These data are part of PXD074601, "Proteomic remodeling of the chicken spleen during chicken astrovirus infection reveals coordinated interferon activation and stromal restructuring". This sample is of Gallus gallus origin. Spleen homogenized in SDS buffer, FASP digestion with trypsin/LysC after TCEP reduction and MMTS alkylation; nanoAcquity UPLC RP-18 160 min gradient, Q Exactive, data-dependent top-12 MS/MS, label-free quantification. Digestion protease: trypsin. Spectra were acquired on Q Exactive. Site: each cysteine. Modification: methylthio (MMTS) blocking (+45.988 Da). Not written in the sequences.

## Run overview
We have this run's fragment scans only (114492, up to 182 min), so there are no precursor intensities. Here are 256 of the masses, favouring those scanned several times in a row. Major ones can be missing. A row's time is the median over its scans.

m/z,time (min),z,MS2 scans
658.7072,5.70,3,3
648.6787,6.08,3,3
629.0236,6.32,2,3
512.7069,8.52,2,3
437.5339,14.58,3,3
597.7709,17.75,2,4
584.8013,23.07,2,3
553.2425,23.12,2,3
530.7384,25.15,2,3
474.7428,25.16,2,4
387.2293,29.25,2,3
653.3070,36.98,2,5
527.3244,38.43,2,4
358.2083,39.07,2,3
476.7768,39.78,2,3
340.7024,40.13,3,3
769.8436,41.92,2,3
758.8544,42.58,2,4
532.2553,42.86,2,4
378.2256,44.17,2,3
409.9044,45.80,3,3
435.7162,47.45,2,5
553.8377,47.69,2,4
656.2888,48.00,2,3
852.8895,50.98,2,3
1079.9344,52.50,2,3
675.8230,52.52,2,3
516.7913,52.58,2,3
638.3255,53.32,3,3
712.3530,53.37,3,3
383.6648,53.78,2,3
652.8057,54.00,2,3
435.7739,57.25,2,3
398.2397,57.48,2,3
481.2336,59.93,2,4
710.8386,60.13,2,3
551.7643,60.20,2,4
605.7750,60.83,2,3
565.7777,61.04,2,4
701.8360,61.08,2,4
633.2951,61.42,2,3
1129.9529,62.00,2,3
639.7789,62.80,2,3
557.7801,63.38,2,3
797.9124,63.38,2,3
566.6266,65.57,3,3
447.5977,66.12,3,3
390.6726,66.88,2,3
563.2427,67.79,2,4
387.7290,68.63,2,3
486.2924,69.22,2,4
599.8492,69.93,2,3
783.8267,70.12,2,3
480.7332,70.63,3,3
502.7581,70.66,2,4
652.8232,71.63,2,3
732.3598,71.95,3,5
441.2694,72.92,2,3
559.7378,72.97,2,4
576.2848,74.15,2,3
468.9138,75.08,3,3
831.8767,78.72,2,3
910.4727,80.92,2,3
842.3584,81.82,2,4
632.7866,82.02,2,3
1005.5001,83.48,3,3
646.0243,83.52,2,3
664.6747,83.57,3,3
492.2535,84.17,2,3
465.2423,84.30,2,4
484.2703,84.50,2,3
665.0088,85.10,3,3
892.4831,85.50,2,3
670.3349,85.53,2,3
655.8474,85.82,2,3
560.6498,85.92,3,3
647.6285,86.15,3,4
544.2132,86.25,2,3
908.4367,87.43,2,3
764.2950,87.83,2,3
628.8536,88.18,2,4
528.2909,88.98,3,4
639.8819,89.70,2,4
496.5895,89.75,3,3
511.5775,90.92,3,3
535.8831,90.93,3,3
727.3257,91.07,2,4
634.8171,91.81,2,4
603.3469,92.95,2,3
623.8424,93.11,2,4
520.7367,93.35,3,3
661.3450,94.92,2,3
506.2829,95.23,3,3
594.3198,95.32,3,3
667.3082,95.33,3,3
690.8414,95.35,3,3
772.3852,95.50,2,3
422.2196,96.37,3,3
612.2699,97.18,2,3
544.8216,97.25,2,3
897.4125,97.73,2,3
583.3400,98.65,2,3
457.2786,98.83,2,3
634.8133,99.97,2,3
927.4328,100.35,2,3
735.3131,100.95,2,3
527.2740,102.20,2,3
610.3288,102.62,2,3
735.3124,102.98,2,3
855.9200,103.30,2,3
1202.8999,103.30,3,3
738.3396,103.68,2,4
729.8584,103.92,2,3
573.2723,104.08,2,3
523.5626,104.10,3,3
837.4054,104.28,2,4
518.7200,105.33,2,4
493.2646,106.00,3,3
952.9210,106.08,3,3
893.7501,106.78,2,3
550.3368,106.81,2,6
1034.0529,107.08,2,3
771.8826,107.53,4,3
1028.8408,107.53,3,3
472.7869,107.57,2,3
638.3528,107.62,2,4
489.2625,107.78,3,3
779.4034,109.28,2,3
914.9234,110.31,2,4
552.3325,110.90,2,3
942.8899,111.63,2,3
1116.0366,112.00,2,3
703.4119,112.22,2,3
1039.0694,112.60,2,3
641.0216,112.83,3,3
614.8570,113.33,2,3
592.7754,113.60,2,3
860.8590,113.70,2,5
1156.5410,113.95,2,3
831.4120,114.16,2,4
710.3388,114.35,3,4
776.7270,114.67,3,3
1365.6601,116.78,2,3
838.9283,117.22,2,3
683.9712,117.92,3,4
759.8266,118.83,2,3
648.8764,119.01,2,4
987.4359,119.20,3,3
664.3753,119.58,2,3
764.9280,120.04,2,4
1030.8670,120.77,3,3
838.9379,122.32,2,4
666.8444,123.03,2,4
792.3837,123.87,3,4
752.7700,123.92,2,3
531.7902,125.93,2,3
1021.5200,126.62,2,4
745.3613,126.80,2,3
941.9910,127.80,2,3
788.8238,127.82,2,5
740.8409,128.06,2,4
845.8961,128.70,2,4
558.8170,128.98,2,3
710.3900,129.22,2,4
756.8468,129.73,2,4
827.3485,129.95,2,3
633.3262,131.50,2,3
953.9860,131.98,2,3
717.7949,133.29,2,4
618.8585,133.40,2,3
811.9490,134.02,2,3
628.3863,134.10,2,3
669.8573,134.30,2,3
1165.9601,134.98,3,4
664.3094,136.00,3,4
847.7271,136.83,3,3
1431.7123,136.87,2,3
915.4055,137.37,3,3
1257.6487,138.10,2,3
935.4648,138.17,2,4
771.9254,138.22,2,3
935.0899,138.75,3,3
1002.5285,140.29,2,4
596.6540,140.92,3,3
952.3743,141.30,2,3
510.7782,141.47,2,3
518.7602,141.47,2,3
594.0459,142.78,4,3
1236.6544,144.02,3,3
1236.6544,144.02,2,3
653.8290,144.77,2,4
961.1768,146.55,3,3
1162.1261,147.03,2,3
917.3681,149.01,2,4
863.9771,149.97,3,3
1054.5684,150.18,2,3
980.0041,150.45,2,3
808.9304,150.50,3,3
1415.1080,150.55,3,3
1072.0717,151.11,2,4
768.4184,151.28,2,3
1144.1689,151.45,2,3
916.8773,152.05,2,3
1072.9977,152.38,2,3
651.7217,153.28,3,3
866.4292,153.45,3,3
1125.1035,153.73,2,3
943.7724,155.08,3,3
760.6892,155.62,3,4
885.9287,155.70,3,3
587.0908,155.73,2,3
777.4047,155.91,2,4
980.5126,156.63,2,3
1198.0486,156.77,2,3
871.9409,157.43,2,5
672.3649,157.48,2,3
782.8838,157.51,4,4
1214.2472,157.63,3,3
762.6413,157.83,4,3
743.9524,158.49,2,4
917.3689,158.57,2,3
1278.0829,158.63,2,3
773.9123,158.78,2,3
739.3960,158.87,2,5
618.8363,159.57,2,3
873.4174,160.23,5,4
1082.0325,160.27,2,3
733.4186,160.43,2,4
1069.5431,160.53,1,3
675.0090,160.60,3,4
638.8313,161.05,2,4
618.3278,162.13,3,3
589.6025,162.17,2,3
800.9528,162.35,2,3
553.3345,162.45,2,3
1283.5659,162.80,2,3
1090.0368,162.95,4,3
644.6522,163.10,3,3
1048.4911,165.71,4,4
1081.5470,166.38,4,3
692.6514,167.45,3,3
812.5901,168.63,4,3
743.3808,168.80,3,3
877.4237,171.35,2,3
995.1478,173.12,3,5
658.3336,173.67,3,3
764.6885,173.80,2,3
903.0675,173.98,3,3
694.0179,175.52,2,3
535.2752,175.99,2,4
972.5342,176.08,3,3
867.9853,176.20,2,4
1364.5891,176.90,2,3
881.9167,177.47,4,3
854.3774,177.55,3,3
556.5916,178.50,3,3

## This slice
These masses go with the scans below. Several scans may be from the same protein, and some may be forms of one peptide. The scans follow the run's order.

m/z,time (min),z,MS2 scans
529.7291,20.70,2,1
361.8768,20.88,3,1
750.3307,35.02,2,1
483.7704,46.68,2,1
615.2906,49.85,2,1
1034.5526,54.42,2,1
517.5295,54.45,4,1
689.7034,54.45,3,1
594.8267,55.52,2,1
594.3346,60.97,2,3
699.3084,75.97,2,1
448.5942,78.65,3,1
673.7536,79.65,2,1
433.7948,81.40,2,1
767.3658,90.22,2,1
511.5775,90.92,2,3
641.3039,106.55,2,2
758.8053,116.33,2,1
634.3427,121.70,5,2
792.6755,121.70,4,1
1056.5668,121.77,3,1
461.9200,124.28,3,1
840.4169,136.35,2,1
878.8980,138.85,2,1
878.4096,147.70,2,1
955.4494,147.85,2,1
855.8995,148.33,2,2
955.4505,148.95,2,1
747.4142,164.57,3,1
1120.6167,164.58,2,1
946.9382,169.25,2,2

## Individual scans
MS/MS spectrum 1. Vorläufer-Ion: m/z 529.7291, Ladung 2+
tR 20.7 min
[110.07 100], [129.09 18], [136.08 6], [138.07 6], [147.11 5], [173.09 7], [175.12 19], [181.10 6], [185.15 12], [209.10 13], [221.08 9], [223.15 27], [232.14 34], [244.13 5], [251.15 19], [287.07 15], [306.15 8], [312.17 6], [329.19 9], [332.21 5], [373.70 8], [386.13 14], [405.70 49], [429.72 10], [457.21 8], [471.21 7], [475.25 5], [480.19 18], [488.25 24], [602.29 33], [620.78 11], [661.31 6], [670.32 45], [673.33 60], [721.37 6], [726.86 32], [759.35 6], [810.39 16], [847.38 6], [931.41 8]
Call: VCHANPSER [confident]
Assignments:
175.12 y(1)
488.25 y(4)
602.29 y(5)
673.33 y(6)
810.39 y(7)
405.70 y(7)^2
480.19 y(8)^2
386.13 b(3)
221.08 a(2)
209.10 int. HA
110.07 imm H

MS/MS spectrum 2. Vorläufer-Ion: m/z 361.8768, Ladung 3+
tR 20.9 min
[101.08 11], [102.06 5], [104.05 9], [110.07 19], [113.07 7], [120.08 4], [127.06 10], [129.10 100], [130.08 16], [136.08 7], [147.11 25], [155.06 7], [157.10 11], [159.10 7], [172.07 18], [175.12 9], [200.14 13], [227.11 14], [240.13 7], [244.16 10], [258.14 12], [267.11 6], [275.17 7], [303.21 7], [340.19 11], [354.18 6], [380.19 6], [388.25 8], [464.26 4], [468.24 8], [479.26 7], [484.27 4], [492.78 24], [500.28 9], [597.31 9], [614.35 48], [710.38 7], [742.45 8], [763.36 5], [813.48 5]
Call: VGNAKPEIQK [confident]
Assignments:
147.11 y(1)
275.17 y(2)
388.25 y(3)
614.35 y(5)
742.45 y(6)
813.48 y(7)
492.78 y(9)^2
157.10 b(2)
258.14 y(2)-NH3
484.27 y(9)-NH3^2
129.10 a(2)
172.07 int. GN
200.14 int. AK
340.19 int. PEI

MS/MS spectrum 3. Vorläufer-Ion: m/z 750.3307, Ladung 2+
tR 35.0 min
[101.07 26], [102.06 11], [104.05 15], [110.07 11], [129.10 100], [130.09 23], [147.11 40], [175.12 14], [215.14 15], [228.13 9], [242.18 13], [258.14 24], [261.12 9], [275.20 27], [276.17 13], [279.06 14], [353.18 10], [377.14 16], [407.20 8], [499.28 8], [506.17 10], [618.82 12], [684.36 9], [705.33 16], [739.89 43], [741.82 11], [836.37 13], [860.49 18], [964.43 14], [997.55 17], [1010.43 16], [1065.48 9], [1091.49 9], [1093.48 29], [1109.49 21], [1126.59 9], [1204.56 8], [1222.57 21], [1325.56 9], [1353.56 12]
Call: RYEQQMQEMEK [probable]
Assignments:
147.11 y(1)
407.20 y(3)
705.33 b(5)
836.37 b(6)
964.43 b(7)
1093.48 b(8)
1353.56 b(10)
129.10 y(1)-H2O
130.09 y(1)-NH3
1325.56 y(10)-H2O
1065.48 a(8)
741.82 p-NH3^2
102.06 imm E
104.05 imm M

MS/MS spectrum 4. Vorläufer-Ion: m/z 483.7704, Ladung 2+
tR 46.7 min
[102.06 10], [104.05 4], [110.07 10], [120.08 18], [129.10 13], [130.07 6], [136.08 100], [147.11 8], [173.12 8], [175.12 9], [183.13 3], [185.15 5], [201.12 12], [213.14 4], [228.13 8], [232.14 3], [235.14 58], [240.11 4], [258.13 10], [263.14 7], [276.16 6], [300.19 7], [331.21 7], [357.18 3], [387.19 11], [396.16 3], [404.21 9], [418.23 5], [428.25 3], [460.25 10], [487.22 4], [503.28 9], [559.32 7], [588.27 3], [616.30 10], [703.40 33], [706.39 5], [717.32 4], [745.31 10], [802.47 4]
Call: YVSLVQEK picked at isotope +1 [confident]
Assignments:
276.16 y(2)
404.21 y(3)
503.28 y(4)
703.40 y(6)
802.47 y(7)
263.14 b(2)
387.19 y(3)-NH3
235.14 a(2)
201.12 int. SL
228.13 int. VQ
357.18 int. VQE
428.25 int. SLVQ
102.06 imm E
136.08 imm Y

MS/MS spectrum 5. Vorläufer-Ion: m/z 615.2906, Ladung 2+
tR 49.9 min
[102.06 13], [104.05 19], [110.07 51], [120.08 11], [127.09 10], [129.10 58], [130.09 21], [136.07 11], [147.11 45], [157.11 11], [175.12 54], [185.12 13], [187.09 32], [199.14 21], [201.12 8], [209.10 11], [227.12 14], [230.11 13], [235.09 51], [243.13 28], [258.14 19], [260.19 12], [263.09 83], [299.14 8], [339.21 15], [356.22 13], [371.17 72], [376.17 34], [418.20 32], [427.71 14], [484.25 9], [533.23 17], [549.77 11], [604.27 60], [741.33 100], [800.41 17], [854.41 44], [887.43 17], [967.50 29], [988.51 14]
Call: MMLIHADQDR [confident]
Assignments:
175.12 y(1)
418.20 y(3)
533.23 y(4)
604.27 y(5)
741.33 y(6)
371.17 y(6)^2
854.41 y(7)
427.71 y(7)^2
967.50 y(8)
484.25 y(8)^2
549.77 y(9)^2
263.09 b(2)
376.17 b(3)
235.09 a(2)
104.05 imm M
110.07 imm H

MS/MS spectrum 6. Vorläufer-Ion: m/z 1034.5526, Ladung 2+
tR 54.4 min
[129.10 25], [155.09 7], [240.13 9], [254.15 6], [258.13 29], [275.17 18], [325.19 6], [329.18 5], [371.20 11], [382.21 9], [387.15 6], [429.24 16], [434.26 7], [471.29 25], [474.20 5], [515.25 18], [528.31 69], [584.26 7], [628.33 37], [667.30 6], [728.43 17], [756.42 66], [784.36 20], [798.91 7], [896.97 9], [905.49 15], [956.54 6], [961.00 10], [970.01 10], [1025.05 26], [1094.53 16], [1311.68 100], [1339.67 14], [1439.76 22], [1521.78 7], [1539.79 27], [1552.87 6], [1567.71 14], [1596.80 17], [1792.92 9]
Call: KEAGELKPEEEVTVGPVQK picked at isotope +1 [confident]
Assignments:
275.17 y(2)
471.29 y(4)
528.31 y(5)
728.43 y(7)
956.54 y(9)
1311.68 y(12)
1439.76 y(13)
1552.87 y(14)
905.49 y(17)^2
970.01 y(18)^2
329.18 b(3)
515.25 b(5)
628.33 b(6)
756.42 b(7)
1339.67 b(12)
1539.79 b(14)
1596.80 b(15)
798.91 b(15)^2
1792.92 b(17)
896.97 b(17)^2
961.00 b(18)^2
240.13 b(2)-H2O
1094.53 b(10)-NH3
1521.78 b(14)-H2O
1025.05 p-H2O^2
254.15 int. VGP
325.19 int. PVQ
382.21 int. GPVQ
387.15 int. EAGE
584.26 int. PEEEV

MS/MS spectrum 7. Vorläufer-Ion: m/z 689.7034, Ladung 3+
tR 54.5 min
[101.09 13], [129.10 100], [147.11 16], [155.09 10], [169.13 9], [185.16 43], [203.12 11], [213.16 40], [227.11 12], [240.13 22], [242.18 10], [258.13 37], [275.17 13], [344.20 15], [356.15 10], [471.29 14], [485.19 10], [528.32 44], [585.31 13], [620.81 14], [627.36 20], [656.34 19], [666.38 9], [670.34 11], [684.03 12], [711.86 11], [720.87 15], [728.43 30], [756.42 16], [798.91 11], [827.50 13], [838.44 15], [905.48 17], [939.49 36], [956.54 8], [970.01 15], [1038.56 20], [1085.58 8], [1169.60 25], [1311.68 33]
Call: KEAGELKPEEEVTVGPVQK [confident]
Assignments:
147.11 y(1)
275.17 y(2)
471.29 y(4)
528.32 y(5)
728.43 y(7)
827.50 y(8)
956.54 y(9)
1085.58 y(10)
1311.68 y(12)
656.34 y(12)^2
905.48 y(17)^2
970.01 y(18)^2
756.42 b(7)
620.81 b(11)^2
670.34 b(12)^2
720.87 b(13)^2
798.91 b(15)^2
129.10 y(1)-H2O
240.13 b(2)-H2O
711.86 b(13)-H2O^2
684.03 p-NH3^3
356.15 int. PEE
485.19 int. PEEE

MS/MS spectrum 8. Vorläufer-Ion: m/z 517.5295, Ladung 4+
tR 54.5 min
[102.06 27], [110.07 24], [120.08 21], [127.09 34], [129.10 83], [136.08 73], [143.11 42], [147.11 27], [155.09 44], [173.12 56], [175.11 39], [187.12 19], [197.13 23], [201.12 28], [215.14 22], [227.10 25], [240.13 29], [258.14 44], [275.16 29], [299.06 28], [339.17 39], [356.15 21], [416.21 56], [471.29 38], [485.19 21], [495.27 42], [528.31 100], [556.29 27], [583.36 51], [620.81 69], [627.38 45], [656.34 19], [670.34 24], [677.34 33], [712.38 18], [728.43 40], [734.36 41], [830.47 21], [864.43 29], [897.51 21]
Same neutral mass as scan 7, in a different charge state and at about the same time. Shared peaks include that scan's b(11)^2, b(12)^2, y(4), y(5), y(7) and y(12)^2.
Call: KEAGELKPEEEVTVGPVQK [probable]
Assignments:
471.29 y(4)
528.31 y(5)
728.43 y(7)
656.34 y(12)^2
556.29 b(10)^2
620.81 b(11)^2
670.34 b(12)^2
485.19 int. PEEE
102.06 imm E

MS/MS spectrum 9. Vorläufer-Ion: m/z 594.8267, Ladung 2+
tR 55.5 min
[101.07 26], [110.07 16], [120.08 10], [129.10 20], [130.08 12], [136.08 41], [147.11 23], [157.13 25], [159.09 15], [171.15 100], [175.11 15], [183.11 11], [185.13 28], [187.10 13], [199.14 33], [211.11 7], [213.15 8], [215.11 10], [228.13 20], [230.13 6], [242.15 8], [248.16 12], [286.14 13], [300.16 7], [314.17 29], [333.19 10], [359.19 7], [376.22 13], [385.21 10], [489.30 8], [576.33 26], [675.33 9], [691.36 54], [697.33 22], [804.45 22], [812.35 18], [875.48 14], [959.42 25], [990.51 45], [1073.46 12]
Call: VVDALN(+0.98)SIQTK [confident]
Assignments:
248.16 y(2)
376.22 y(3)
489.30 y(4)
576.33 y(5)
691.36 y(6)
804.45 y(7)
875.48 y(8)
990.51 y(9)
199.14 b(2)
314.17 b(3)
385.21 b(4)
171.15 a(2)
242.15 int. IQ
286.14 int. VDA
300.16 int. DAL
101.07 imm Q

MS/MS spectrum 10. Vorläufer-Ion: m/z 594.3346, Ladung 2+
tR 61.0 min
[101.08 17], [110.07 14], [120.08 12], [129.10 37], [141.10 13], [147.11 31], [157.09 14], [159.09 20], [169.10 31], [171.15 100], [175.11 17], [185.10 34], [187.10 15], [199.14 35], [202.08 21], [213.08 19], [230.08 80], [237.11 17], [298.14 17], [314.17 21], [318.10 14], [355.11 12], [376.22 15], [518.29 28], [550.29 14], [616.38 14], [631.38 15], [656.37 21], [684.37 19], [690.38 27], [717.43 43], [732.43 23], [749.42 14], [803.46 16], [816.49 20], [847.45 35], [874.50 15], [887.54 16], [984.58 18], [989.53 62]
Against scan 9, the neutral mass is about 0.98 Da lighter. Shared peaks include scan 9's b(3) and y(3). Shifted by that mass: that scan's y(6) to 690.38, y(7) to 803.46, y(8) to 874.50, y(9) to 989.53.
Call: VVDALNSIQTK [confident]
Assignments:
147.11 y(1)
376.22 y(3)
690.38 y(6)
803.46 y(7)
874.50 y(8)
989.53 y(9)
314.17 b(3)
171.15 a(2)

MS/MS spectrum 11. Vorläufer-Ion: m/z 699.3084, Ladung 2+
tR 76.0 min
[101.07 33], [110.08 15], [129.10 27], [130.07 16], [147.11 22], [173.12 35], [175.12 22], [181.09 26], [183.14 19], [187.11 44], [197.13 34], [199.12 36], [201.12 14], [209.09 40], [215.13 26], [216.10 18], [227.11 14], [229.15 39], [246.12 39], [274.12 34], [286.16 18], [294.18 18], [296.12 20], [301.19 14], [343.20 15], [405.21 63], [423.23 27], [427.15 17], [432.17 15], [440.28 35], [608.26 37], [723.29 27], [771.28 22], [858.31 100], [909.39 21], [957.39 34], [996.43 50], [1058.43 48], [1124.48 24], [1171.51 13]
Call: EPITVSSEQMCK [confident]
Assignments:
427.15 y(3)
771.28 y(6)
858.31 y(7)
957.39 y(8)
1058.43 y(9)
1171.51 y(10)
209.09 b(2)-H2O
423.23 b(4)-H2O
432.17 int. SSEQ
101.07 imm Q

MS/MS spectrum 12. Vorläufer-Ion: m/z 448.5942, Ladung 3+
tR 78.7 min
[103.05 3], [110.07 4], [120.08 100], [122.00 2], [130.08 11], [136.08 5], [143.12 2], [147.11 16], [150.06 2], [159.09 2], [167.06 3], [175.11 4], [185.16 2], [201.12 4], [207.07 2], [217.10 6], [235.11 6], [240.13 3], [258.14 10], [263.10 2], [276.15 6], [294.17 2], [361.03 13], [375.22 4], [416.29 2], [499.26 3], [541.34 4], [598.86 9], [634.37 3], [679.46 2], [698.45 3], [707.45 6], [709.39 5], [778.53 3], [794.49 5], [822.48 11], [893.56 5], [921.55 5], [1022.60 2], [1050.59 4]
Call: FDNLRPLIVEK [confident]
Assignments:
147.11 y(1)
276.15 y(2)
375.22 y(3)
698.45 y(6)
541.34 y(9)^2
598.86 y(10)^2
263.10 b(2)
258.14 y(2)-H2O
235.11 a(2)
499.26 int. DNLR
120.08 imm F

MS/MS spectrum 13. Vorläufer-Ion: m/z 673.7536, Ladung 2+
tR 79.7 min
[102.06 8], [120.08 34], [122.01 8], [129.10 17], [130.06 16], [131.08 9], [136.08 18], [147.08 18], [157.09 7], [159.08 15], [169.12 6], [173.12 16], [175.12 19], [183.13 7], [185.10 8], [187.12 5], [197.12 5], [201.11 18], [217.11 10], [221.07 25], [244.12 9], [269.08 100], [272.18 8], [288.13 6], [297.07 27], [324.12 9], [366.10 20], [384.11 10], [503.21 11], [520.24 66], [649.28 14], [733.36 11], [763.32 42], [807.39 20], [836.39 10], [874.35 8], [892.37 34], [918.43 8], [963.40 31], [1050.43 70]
Call: CFSAENEPVCR [confident]
Assignments:
175.12 y(1)
324.12 y(2)
520.24 y(4)
649.28 y(5)
763.32 y(6)
892.37 y(7)
963.40 y(8)
1050.43 y(9)
297.07 b(2)
503.21 y(4)-NH3
874.35 y(7)-H2O
366.10 b(3)-H2O
122.01 a(1)
269.08 a(2)
102.06 imm E
120.08 imm F

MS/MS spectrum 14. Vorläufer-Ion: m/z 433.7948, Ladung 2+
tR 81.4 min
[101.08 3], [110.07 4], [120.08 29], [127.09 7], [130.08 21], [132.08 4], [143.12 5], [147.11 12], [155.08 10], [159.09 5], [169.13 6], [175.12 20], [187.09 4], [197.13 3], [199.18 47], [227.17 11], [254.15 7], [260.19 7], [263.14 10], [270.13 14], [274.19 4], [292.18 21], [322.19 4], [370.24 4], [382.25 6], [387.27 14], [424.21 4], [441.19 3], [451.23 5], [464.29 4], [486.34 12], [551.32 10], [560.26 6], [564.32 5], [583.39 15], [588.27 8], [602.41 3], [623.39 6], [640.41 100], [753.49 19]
Call: LLGPVLVR [confident]
Assignments:
175.12 y(1)
274.19 y(2)
387.27 y(3)
486.34 y(4)
583.39 y(5)
640.41 y(6)
753.49 y(7)
227.17 b(2)
370.24 y(3)-NH3
623.39 y(6)-NH3
199.18 a(2)
127.09 int. GP-CO
155.08 int. GP
169.13 int. PV-CO
197.13 int. PV
254.15 int. GPV

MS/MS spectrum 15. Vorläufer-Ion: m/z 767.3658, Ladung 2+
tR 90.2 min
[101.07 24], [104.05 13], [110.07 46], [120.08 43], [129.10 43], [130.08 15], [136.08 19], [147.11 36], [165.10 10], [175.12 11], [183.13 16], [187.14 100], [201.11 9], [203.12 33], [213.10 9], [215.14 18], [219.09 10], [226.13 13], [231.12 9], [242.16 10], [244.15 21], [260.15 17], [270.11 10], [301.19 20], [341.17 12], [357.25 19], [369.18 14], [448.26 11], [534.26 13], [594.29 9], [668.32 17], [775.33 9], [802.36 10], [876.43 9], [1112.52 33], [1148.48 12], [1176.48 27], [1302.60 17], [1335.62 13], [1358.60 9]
Call: MVDNWRPCQPLK picked at isotope +1 [likely]
Assignments:
147.11 y(1)
357.25 y(3)
594.29 y(9)^2
1302.60 y(10)
231.12 b(2)
802.36 b(6)
1176.48 b(9)
213.10 b(2)-H2O
203.12 a(2)
1148.48 a(9)
101.07 imm Q
104.05 imm M

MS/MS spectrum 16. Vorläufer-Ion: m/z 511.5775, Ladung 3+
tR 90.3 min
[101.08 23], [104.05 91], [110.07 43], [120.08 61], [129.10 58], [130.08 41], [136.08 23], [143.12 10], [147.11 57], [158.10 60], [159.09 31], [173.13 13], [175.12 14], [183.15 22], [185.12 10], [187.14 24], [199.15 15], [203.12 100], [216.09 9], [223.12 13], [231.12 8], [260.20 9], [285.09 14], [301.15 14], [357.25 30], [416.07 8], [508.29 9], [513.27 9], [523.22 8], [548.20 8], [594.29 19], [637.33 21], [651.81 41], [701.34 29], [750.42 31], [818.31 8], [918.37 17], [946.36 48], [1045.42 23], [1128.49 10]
Call: MVDNWRPCQPLK [confident]
Assignments:
147.11 y(1)
260.20 y(2)
357.25 y(3)
594.29 y(9)^2
651.81 y(10)^2
701.34 y(11)^2
231.12 b(2)
203.12 a(2)
104.05 imm M

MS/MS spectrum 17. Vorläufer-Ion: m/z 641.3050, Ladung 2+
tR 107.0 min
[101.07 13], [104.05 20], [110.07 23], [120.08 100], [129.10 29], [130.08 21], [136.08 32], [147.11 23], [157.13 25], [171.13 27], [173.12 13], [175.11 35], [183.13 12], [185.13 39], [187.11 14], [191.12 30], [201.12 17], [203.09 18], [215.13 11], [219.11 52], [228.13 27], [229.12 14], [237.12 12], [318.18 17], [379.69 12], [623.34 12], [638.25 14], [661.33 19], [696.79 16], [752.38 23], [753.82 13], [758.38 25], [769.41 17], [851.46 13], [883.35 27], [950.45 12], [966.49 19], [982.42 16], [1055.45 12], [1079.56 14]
Call: unassigned

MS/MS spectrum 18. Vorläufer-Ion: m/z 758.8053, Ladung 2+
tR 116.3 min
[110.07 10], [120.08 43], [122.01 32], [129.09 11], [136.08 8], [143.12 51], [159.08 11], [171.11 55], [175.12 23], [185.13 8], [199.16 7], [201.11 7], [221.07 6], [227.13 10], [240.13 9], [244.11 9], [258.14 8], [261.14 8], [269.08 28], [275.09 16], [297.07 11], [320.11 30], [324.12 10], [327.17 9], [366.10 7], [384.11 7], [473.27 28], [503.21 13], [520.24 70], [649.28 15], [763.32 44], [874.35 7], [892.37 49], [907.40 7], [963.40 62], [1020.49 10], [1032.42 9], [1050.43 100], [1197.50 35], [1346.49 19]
Compared with scan 13, this peptide measures about 170.10 Da heavier. Recurring here: scan 13's y(1), y(2), y(4), y(5), y(6), y(7), y(8) and y(9).
Call: GLCFSAENEPVCR [confident]
Assignments:
175.12 y(1)
324.12 y(2)
520.24 y(4)
649.28 y(5)
763.32 y(6)
892.37 y(7)
963.40 y(8)
1050.43 y(9)
1197.50 y(10)
1346.49 y(11)
171.11 b(2)
320.11 b(3)
503.21 y(4)-NH3
874.35 y(7)-H2O
1032.42 y(9)-H2O
143.12 a(2)
269.08 int. CF-CO
297.07 int. CF
366.10 int. CFS-H2O
384.11 int. CFS
120.08 imm F

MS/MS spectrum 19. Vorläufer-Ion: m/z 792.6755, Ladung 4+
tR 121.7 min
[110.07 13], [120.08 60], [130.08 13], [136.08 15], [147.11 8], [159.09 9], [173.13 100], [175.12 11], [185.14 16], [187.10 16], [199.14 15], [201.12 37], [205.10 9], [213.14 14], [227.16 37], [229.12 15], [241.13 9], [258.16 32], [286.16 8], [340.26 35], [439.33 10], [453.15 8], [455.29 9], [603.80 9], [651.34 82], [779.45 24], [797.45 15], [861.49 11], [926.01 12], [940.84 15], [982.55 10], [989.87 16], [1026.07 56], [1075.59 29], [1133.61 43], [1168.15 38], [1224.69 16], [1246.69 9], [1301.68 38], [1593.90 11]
Call: SIFGEDALANVSIEKPIHLGPEAPVTGHIR [probable]
Assignments:
175.12 y(1)
779.45 y(7)
1133.61 y(11)
1246.69 y(12)
1593.90 y(15)
797.45 y(15)^2
861.49 y(16)^2
926.01 y(17)^2
982.55 y(18)^2
1026.07 y(19)^2
1075.59 y(20)^2
1168.15 y(22)^2
1224.69 y(23)^2
940.84 y(27)^3
989.87 y(28)^3
201.12 b(2)
173.13 a(2)
205.10 int. FG
110.07 imm H
120.08 imm F

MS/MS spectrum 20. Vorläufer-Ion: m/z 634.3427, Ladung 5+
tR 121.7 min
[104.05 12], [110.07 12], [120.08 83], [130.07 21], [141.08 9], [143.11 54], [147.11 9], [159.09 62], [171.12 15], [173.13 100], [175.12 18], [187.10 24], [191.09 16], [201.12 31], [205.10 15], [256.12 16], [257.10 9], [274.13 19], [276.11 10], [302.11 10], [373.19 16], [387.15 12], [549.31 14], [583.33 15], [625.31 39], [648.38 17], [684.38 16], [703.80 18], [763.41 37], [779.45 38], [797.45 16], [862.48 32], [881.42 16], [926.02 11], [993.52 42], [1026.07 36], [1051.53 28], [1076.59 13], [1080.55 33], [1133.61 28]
Same neutral mass as scan 19, in a different charge state and at about the same time. Recurring here: scan 19's b(2), y(1), y(7), y(11), y(15)^2, y(17)^2 and y(19)^2.
Call: SIFGEDALANVSIEKPIHLGPEAPVTGHIR [probable]
Assignments:
175.12 y(1)
583.33 y(5)
779.45 y(7)
1076.59 y(10)
1133.61 y(11)
797.45 y(15)^2
926.02 y(17)^2
1026.07 y(19)^2
684.38 y(19)^3
201.12 b(2)
173.13 a(2)
120.08 imm F

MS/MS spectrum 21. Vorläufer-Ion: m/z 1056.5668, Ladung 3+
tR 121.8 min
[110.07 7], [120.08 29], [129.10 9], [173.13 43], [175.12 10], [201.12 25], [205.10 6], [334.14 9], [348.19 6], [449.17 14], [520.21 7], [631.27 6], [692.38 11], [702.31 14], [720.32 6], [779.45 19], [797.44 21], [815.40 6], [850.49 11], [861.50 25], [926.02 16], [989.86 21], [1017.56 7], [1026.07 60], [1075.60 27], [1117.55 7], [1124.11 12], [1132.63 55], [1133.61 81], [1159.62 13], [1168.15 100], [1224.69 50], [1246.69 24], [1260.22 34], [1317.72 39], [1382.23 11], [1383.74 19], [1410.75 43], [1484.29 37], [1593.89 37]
Same neutral mass as scan 20, at another charge and at about the same time. Recurring here: that scan's b(2), y(1), y(7), y(11), y(15)^2, y(17)^2 and y(19)^2.
Call: SIFGEDALANVSIEKPIHLGPEAPVTGHIR [confident]
Assignments:
175.12 y(1)
779.45 y(7)
850.49 y(8)
1133.61 y(11)
1246.69 y(12)
1383.74 y(13)
692.38 y(13)^2
1593.89 y(15)
797.44 y(15)^2
861.50 y(16)^2
926.02 y(17)^2
1026.07 y(19)^2
1075.60 y(20)^2
1132.63 y(21)^2
1168.15 y(22)^2
1224.69 y(23)^2
1260.22 y(24)^2
1317.72 y(25)^2
1382.23 y(26)^2
1410.75 y(27)^2
1484.29 y(28)^2
989.86 y(28)^3
201.12 b(2)
348.19 b(3)
720.32 b(7)
1117.55 b(11)
1159.62 b(22)^2
1017.56 y(19)-NH3^2
1124.11 y(21)-NH3^2
631.27 b(6)-H2O
702.31 b(7)-H2O
815.40 b(8)-H2O
173.13 a(2)
205.10 int. FG
334.14 int. FGE
449.17 int. FGED
110.07 imm H
120.08 imm F

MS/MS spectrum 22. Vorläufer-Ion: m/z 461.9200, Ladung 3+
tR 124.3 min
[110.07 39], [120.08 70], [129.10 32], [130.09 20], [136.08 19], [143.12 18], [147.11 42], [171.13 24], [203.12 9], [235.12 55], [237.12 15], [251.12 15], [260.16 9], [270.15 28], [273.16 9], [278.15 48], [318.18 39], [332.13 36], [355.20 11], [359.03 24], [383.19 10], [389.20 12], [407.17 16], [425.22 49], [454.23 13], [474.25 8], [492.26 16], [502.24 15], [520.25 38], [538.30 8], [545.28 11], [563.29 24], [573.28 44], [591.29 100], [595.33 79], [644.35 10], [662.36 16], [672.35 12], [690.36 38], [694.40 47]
Call: HPDGLAVVGIFMK [confident]
Assignments:
147.11 y(1)
278.15 y(2)
425.22 y(3)
538.30 y(4)
595.33 y(5)
694.40 y(6)
235.12 b(2)
407.17 b(4)
520.25 b(5)
591.29 b(6)
690.36 b(7)
130.09 y(1)-NH3
332.13 b(3)-H2O
502.24 b(5)-H2O
573.28 b(6)-H2O
672.35 b(7)-H2O
492.26 a(5)
563.29 a(6)
662.36 a(7)
318.18 int. GIF
383.19 int. PDGL
454.23 int. PDGLA
110.07 imm H
120.08 imm F

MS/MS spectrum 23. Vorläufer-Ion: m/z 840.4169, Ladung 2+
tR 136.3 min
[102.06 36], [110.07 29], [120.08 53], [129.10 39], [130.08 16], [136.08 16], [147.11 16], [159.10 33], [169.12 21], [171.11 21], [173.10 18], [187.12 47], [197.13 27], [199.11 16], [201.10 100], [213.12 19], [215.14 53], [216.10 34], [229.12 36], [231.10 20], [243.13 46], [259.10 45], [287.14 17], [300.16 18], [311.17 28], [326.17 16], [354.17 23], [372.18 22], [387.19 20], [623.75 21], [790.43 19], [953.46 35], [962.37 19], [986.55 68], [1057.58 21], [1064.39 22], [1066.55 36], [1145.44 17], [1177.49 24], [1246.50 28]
Call: EELELLDDTNTIFK [possible]
Assignments:
953.46 y(8)
1066.55 y(9)
372.18 b(3)
354.17 b(3)-H2O
102.06 a(1)
231.10 a(2)
120.08 imm F

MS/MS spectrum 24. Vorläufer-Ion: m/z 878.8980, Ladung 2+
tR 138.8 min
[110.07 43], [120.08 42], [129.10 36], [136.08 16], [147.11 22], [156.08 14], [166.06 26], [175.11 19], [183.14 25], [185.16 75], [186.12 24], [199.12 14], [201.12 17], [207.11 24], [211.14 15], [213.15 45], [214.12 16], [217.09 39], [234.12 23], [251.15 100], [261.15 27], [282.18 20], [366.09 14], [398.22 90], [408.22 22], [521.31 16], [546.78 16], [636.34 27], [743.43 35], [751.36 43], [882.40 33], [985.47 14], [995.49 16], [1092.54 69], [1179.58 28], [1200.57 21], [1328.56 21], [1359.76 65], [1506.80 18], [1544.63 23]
Call: VLSECSPLMN(+0.98)DIFNK [confident]
Assignments:
147.11 y(1)
408.22 y(3)
521.31 y(4)
636.34 y(5)
751.36 y(6)
882.40 y(7)
995.49 y(8)
1092.54 y(9)
1179.58 y(10)
1328.56 y(11)
1544.63 y(13)
282.18 b(3)-H2O
120.08 imm F

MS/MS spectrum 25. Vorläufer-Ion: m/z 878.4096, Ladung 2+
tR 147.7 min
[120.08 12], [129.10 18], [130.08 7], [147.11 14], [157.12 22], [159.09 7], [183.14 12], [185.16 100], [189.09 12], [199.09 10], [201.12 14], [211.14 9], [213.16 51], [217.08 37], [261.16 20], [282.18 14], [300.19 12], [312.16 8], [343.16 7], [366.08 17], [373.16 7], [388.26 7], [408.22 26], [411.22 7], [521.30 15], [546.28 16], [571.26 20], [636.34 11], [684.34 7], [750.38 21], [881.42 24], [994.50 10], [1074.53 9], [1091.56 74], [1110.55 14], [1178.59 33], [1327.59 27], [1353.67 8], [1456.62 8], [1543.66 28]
Against scan 24, this peptide measures about 0.98 Da lighter. Recurring here: that scan's y(1), y(3) and y(5). Shifted by that mass: scan 24's y(6) to 750.38, y(7) to 881.42, y(8) to 994.50, y(9) to 1091.56, y(10) to 1178.59.
Call: VLSECSPLMNDIFNK [confident]
Assignments:
147.11 y(1)
261.16 y(2)
408.22 y(3)
636.34 y(5)
750.38 y(6)
881.42 y(7)
994.50 y(8)
1091.56 y(9)
546.28 y(9)^2
1178.59 y(10)
1327.59 y(11)
1456.62 y(12)
1543.66 y(13)
213.16 b(2)
300.19 b(3)
1074.53 y(9)-NH3
282.18 b(3)-H2O
411.22 b(4)-H2O
189.09 int. SE-CO
201.12 int. LS
217.08 int. SE
366.08 int. SEC
571.26 int. PLMND
684.34 int. PLMNDI
120.08 imm F

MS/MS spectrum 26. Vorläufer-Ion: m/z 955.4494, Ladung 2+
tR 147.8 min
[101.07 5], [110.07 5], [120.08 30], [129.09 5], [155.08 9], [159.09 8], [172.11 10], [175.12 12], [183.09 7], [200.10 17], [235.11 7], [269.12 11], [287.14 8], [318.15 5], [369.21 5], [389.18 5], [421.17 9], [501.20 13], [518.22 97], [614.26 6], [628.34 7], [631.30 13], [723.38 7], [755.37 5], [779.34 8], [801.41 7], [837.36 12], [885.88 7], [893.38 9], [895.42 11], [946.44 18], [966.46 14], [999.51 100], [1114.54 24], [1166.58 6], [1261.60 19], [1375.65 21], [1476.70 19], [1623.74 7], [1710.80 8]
Call: QASFTNFDPTGLLPPCR [confident]
Assignments:
175.12 y(1)
421.17 y(3)
518.22 y(4)
631.30 y(5)
801.41 y(7)
999.51 y(9)
1114.54 y(10)
1261.60 y(11)
1375.65 y(12)
1476.70 y(13)
1710.80 y(15)
200.10 b(2)
287.14 b(3)
501.20 y(4)-NH3
269.12 b(3)-H2O
779.34 b(7)-NH3
893.38 b(8)-H2O
101.07 a(1)
172.11 a(2)
946.44 p-H2O^2
369.21 int. PTGL
120.08 imm F

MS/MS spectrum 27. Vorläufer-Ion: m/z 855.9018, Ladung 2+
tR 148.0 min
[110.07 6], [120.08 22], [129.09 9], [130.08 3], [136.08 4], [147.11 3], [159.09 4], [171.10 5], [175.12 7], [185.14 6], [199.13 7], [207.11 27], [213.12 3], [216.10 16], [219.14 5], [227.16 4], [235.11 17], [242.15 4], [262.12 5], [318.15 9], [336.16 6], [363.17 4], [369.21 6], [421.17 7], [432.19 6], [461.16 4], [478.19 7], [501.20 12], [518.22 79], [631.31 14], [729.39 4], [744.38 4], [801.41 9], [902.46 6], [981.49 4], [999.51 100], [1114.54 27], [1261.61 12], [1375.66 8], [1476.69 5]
Against scan 26, this peptide measures about 199.10 Da lighter. Shared peaks include scan 26's y(4), y(5), y(7), y(9), y(10), y(11), y(12) and y(13).
Call: SFTNFDPTGLLPPCR [confident]
Assignments:
175.12 y(1)
421.17 y(3)
518.22 y(4)
631.31 y(5)
744.38 y(6)
801.41 y(7)
902.46 y(8)
999.51 y(9)
1114.54 y(10)
1261.61 y(11)
1375.66 y(12)
1476.69 y(13)
235.11 b(2)
336.16 b(3)
501.20 y(4)-NH3
981.49 y(9)-H2O
318.15 b(3)-H2O
432.19 b(4)-H2O
207.11 a(2)
262.12 int. NF
363.17 int. FTN
369.21 int. PTGL
478.19 int. TNFD
120.08 imm F

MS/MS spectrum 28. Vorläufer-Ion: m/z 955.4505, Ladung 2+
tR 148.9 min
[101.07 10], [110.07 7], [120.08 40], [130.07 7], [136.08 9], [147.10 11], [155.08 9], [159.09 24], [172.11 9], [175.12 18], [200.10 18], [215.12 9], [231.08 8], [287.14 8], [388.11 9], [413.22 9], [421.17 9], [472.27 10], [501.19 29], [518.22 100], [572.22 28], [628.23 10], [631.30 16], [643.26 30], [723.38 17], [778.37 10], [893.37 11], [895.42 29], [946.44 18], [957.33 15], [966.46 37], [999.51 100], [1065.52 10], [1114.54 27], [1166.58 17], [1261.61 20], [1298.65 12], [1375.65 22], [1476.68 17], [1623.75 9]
The same precursor as scan 26. Shared peaks include scan 26's y(1), y(3), y(4), y(5), y(9), y(10), y(11) and y(12).
Call: QASFTNFDPTGLLPPCR [confident]
Assignments:
175.12 y(1)
421.17 y(3)
518.22 y(4)
631.30 y(5)
999.51 y(9)
1114.54 y(10)
1261.61 y(11)
1375.65 y(12)
1623.75 y(14)
200.10 b(2)
287.14 b(3)
893.37 b(8)-H2O
101.07 a(1)
172.11 a(2)
946.44 p-H2O^2
120.08 imm F

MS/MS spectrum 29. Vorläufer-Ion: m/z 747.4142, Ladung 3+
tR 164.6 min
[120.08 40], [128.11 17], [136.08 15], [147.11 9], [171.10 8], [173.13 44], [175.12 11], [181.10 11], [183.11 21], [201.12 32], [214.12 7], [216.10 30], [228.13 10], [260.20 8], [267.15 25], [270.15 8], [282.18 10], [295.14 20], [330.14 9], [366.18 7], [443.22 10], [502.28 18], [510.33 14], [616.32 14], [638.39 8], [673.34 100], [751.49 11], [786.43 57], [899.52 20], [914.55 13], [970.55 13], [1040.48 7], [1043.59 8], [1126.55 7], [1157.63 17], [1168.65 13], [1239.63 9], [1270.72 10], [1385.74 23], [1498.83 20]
Call: VTVNTNIIDLNEYLQHILK [confident]
Assignments:
147.11 y(1)
260.20 y(2)
510.33 y(4)
638.39 y(5)
751.49 y(6)
914.55 y(7)
1043.59 y(8)
1157.63 y(9)
1270.72 y(10)
1385.74 y(11)
1498.83 y(12)
201.12 b(2)
183.11 b(2)-H2O
282.18 b(3)-H2O
173.13 a(2)
443.22 int. NTNI
136.08 imm Y

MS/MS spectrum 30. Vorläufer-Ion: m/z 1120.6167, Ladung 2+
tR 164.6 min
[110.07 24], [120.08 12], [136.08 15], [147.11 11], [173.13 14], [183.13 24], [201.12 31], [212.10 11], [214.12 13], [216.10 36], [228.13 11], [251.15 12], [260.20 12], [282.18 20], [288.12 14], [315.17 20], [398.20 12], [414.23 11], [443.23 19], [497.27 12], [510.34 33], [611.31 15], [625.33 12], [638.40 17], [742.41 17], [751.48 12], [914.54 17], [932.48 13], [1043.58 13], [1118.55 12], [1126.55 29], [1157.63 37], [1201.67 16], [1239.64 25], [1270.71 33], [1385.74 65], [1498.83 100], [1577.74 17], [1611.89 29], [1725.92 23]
Same neutral mass as scan 29, in a different charge state and at about the same time. Shared peaks include scan 29's y(5), y(6), y(7), y(8), y(9), y(10), y(11) and y(12).
Call: VTVNTNIIDLNEYLQHILK [confident]
Assignments:
147.11 y(1)
260.20 y(2)
510.34 y(4)
638.40 y(5)
751.48 y(6)
914.54 y(7)
1043.58 y(8)
1157.63 y(9)
1270.71 y(10)
1385.74 y(11)
1498.83 y(12)
201.12 b(2)
414.23 b(4)
742.41 b(7)
282.18 b(3)-H2O
497.27 b(5)-H2O
173.13 a(2)
214.12 int. VN
216.10 int. NT
228.13 int. NI
251.15 int. HI
315.17 int. TVN
443.23 int. NTNI
110.07 imm H
136.08 imm Y

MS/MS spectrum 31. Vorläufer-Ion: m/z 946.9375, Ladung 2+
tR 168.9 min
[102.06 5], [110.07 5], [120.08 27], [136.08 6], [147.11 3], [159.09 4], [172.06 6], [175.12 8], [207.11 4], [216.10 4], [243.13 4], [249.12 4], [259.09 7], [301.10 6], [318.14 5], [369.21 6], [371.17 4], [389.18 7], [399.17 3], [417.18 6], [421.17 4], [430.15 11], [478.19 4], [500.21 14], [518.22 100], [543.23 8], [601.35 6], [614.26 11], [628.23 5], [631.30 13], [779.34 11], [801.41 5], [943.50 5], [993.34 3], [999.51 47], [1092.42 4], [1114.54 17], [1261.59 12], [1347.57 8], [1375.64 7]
Compared with scan 26, this peptide measures about 17.02 Da lighter. The peaks in common include scan 26's y(1), y(3), y(5), y(7), y(9), y(10) and y(11).
Call: (-17.03)-QASFTNFDPTGLLPPCR [confident]
Assignments:
175.12 y(1)
421.17 y(3)
631.30 y(5)
801.41 y(7)
999.51 y(9)
1114.54 y(10)
1261.59 y(11)
417.18 b(4)
518.22 b(5)
779.34 b(7)
1375.64 b(13)
399.17 b(4)-H2O
500.21 b(5)-H2O
614.26 b(6)-H2O
389.18 a(4)
216.10 int. TN
249.12 int. FT
369.21 int. PTGL
478.19 int. TNFD
120.08 imm F

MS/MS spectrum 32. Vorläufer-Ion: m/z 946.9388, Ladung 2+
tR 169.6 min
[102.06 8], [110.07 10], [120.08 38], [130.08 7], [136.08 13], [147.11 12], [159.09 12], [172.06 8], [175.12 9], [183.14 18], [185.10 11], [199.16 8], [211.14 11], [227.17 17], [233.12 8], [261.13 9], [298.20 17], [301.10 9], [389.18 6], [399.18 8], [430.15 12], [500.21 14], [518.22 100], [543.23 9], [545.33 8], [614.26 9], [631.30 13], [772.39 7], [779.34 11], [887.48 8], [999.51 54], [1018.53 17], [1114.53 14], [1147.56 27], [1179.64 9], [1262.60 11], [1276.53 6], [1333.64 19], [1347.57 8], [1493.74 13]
Same precursor as scan 31. The peaks in common include scan 31's b(5), b(7), y(1), y(5), y(9) and y(10).
Call: (-17.03)-QASFTNFDPTGLLPPCR [probable]
Assignments:
175.12 y(1)
631.30 y(5)
999.51 y(9)
1114.53 y(10)
518.22 b(5)
779.34 b(7)
500.21 b(5)-H2O
614.26 b(6)-H2O
211.14 int. LP
120.08 imm F

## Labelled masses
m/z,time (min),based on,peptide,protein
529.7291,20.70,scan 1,VCHANPSER,COPB1
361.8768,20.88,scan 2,VGNAKPEIQK,CA2
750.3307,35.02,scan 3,RYEQQMQEMEK,PFDN6
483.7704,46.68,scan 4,YVSLVQEK picked at isotope +1,COPB1
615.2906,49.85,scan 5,MMLIHADQDR,COPB1
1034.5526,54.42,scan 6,KEAGELKPEEEVTVGPVQK picked at isotope +1,COPB1
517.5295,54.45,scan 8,KEAGELKPEEEVTVGPVQK,COPB1
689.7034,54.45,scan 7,KEAGELKPEEEVTVGPVQK,COPB1
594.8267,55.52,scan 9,VVDALN(+0.98)SIQTK,CA2
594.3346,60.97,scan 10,VVDALNSIQTK,CA2
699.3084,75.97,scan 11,EPITVSSEQMCK,CA2
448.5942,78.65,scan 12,FDNLRPLIVEK,COPB1
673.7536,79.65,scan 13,CFSAENEPVCR,CA2
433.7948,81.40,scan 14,LLGPVLVR,PFDN6
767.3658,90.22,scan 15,MVDNWRPCQPLK picked at isotope +1 (uncertain),"CA2, if the peptide is right"
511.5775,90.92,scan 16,MVDNWRPCQPLK,CA2
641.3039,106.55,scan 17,unknown,-
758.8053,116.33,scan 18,GLCFSAENEPVCR,CA2
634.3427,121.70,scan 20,SIFGEDALANVSIEKPIHLGPEAPVTGHIR,COPB1
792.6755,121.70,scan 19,SIFGEDALANVSIEKPIHLGPEAPVTGHIR,COPB1
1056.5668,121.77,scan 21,SIFGEDALANVSIEKPIHLGPEAPVTGHIR,COPB1
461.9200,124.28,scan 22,HPDGLAVVGIFMK,CA2
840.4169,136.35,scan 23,EELELLDDTNTIFK (uncertain),"PFDN6, if the peptide is right"
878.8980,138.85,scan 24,VLSECSPLMN(+0.98)DIFNK,COPB1
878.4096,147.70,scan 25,VLSECSPLMNDIFNK,COPB1
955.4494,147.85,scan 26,QASFTNFDPTGLLPPCR,CA2
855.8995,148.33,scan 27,SFTNFDPTGLLPPCR,CA2
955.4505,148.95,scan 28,QASFTNFDPTGLLPPCR,CA2
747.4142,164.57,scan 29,VTVNTNIIDLNEYLQHILK,COPB1
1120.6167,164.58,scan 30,VTVNTNIIDLNEYLQHILK,COPB1
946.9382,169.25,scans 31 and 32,(-17.03)-QASFTNFDPTGLLPPCR,CA2

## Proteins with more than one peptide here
- Scans 1, 4, 5, 6, 7, 8, 12, 19, 20, 21, 24, 25, 29 and 30: 8 peptides of Coatomer subunit beta (COPB1, Q5ZIA5). These scans cover residues 195-204, 234-242, 431-441, 495-513, 568-575, 619-633, 853-871 and 899-928 of its 953 residues.
- Scans 2, 9, 10, 11, 13, 16, 18, 22, 26, 27, 28, 31 and 32: 9 peptides of Carbonic anhydrase 2 (CA2, P07630). These scans cover residues 136-169, 172-188, 213-224 and 227-251 of its 260 residues. Scan 15 may belong here too.
- Scans 3 and 14: 2 peptides of Prefoldin subunit 6 (PFDN6, A0A8V0X6F4). These scans cover residues 95-102 and 125-135 of its 158 residues. Scan 23 may belong here too.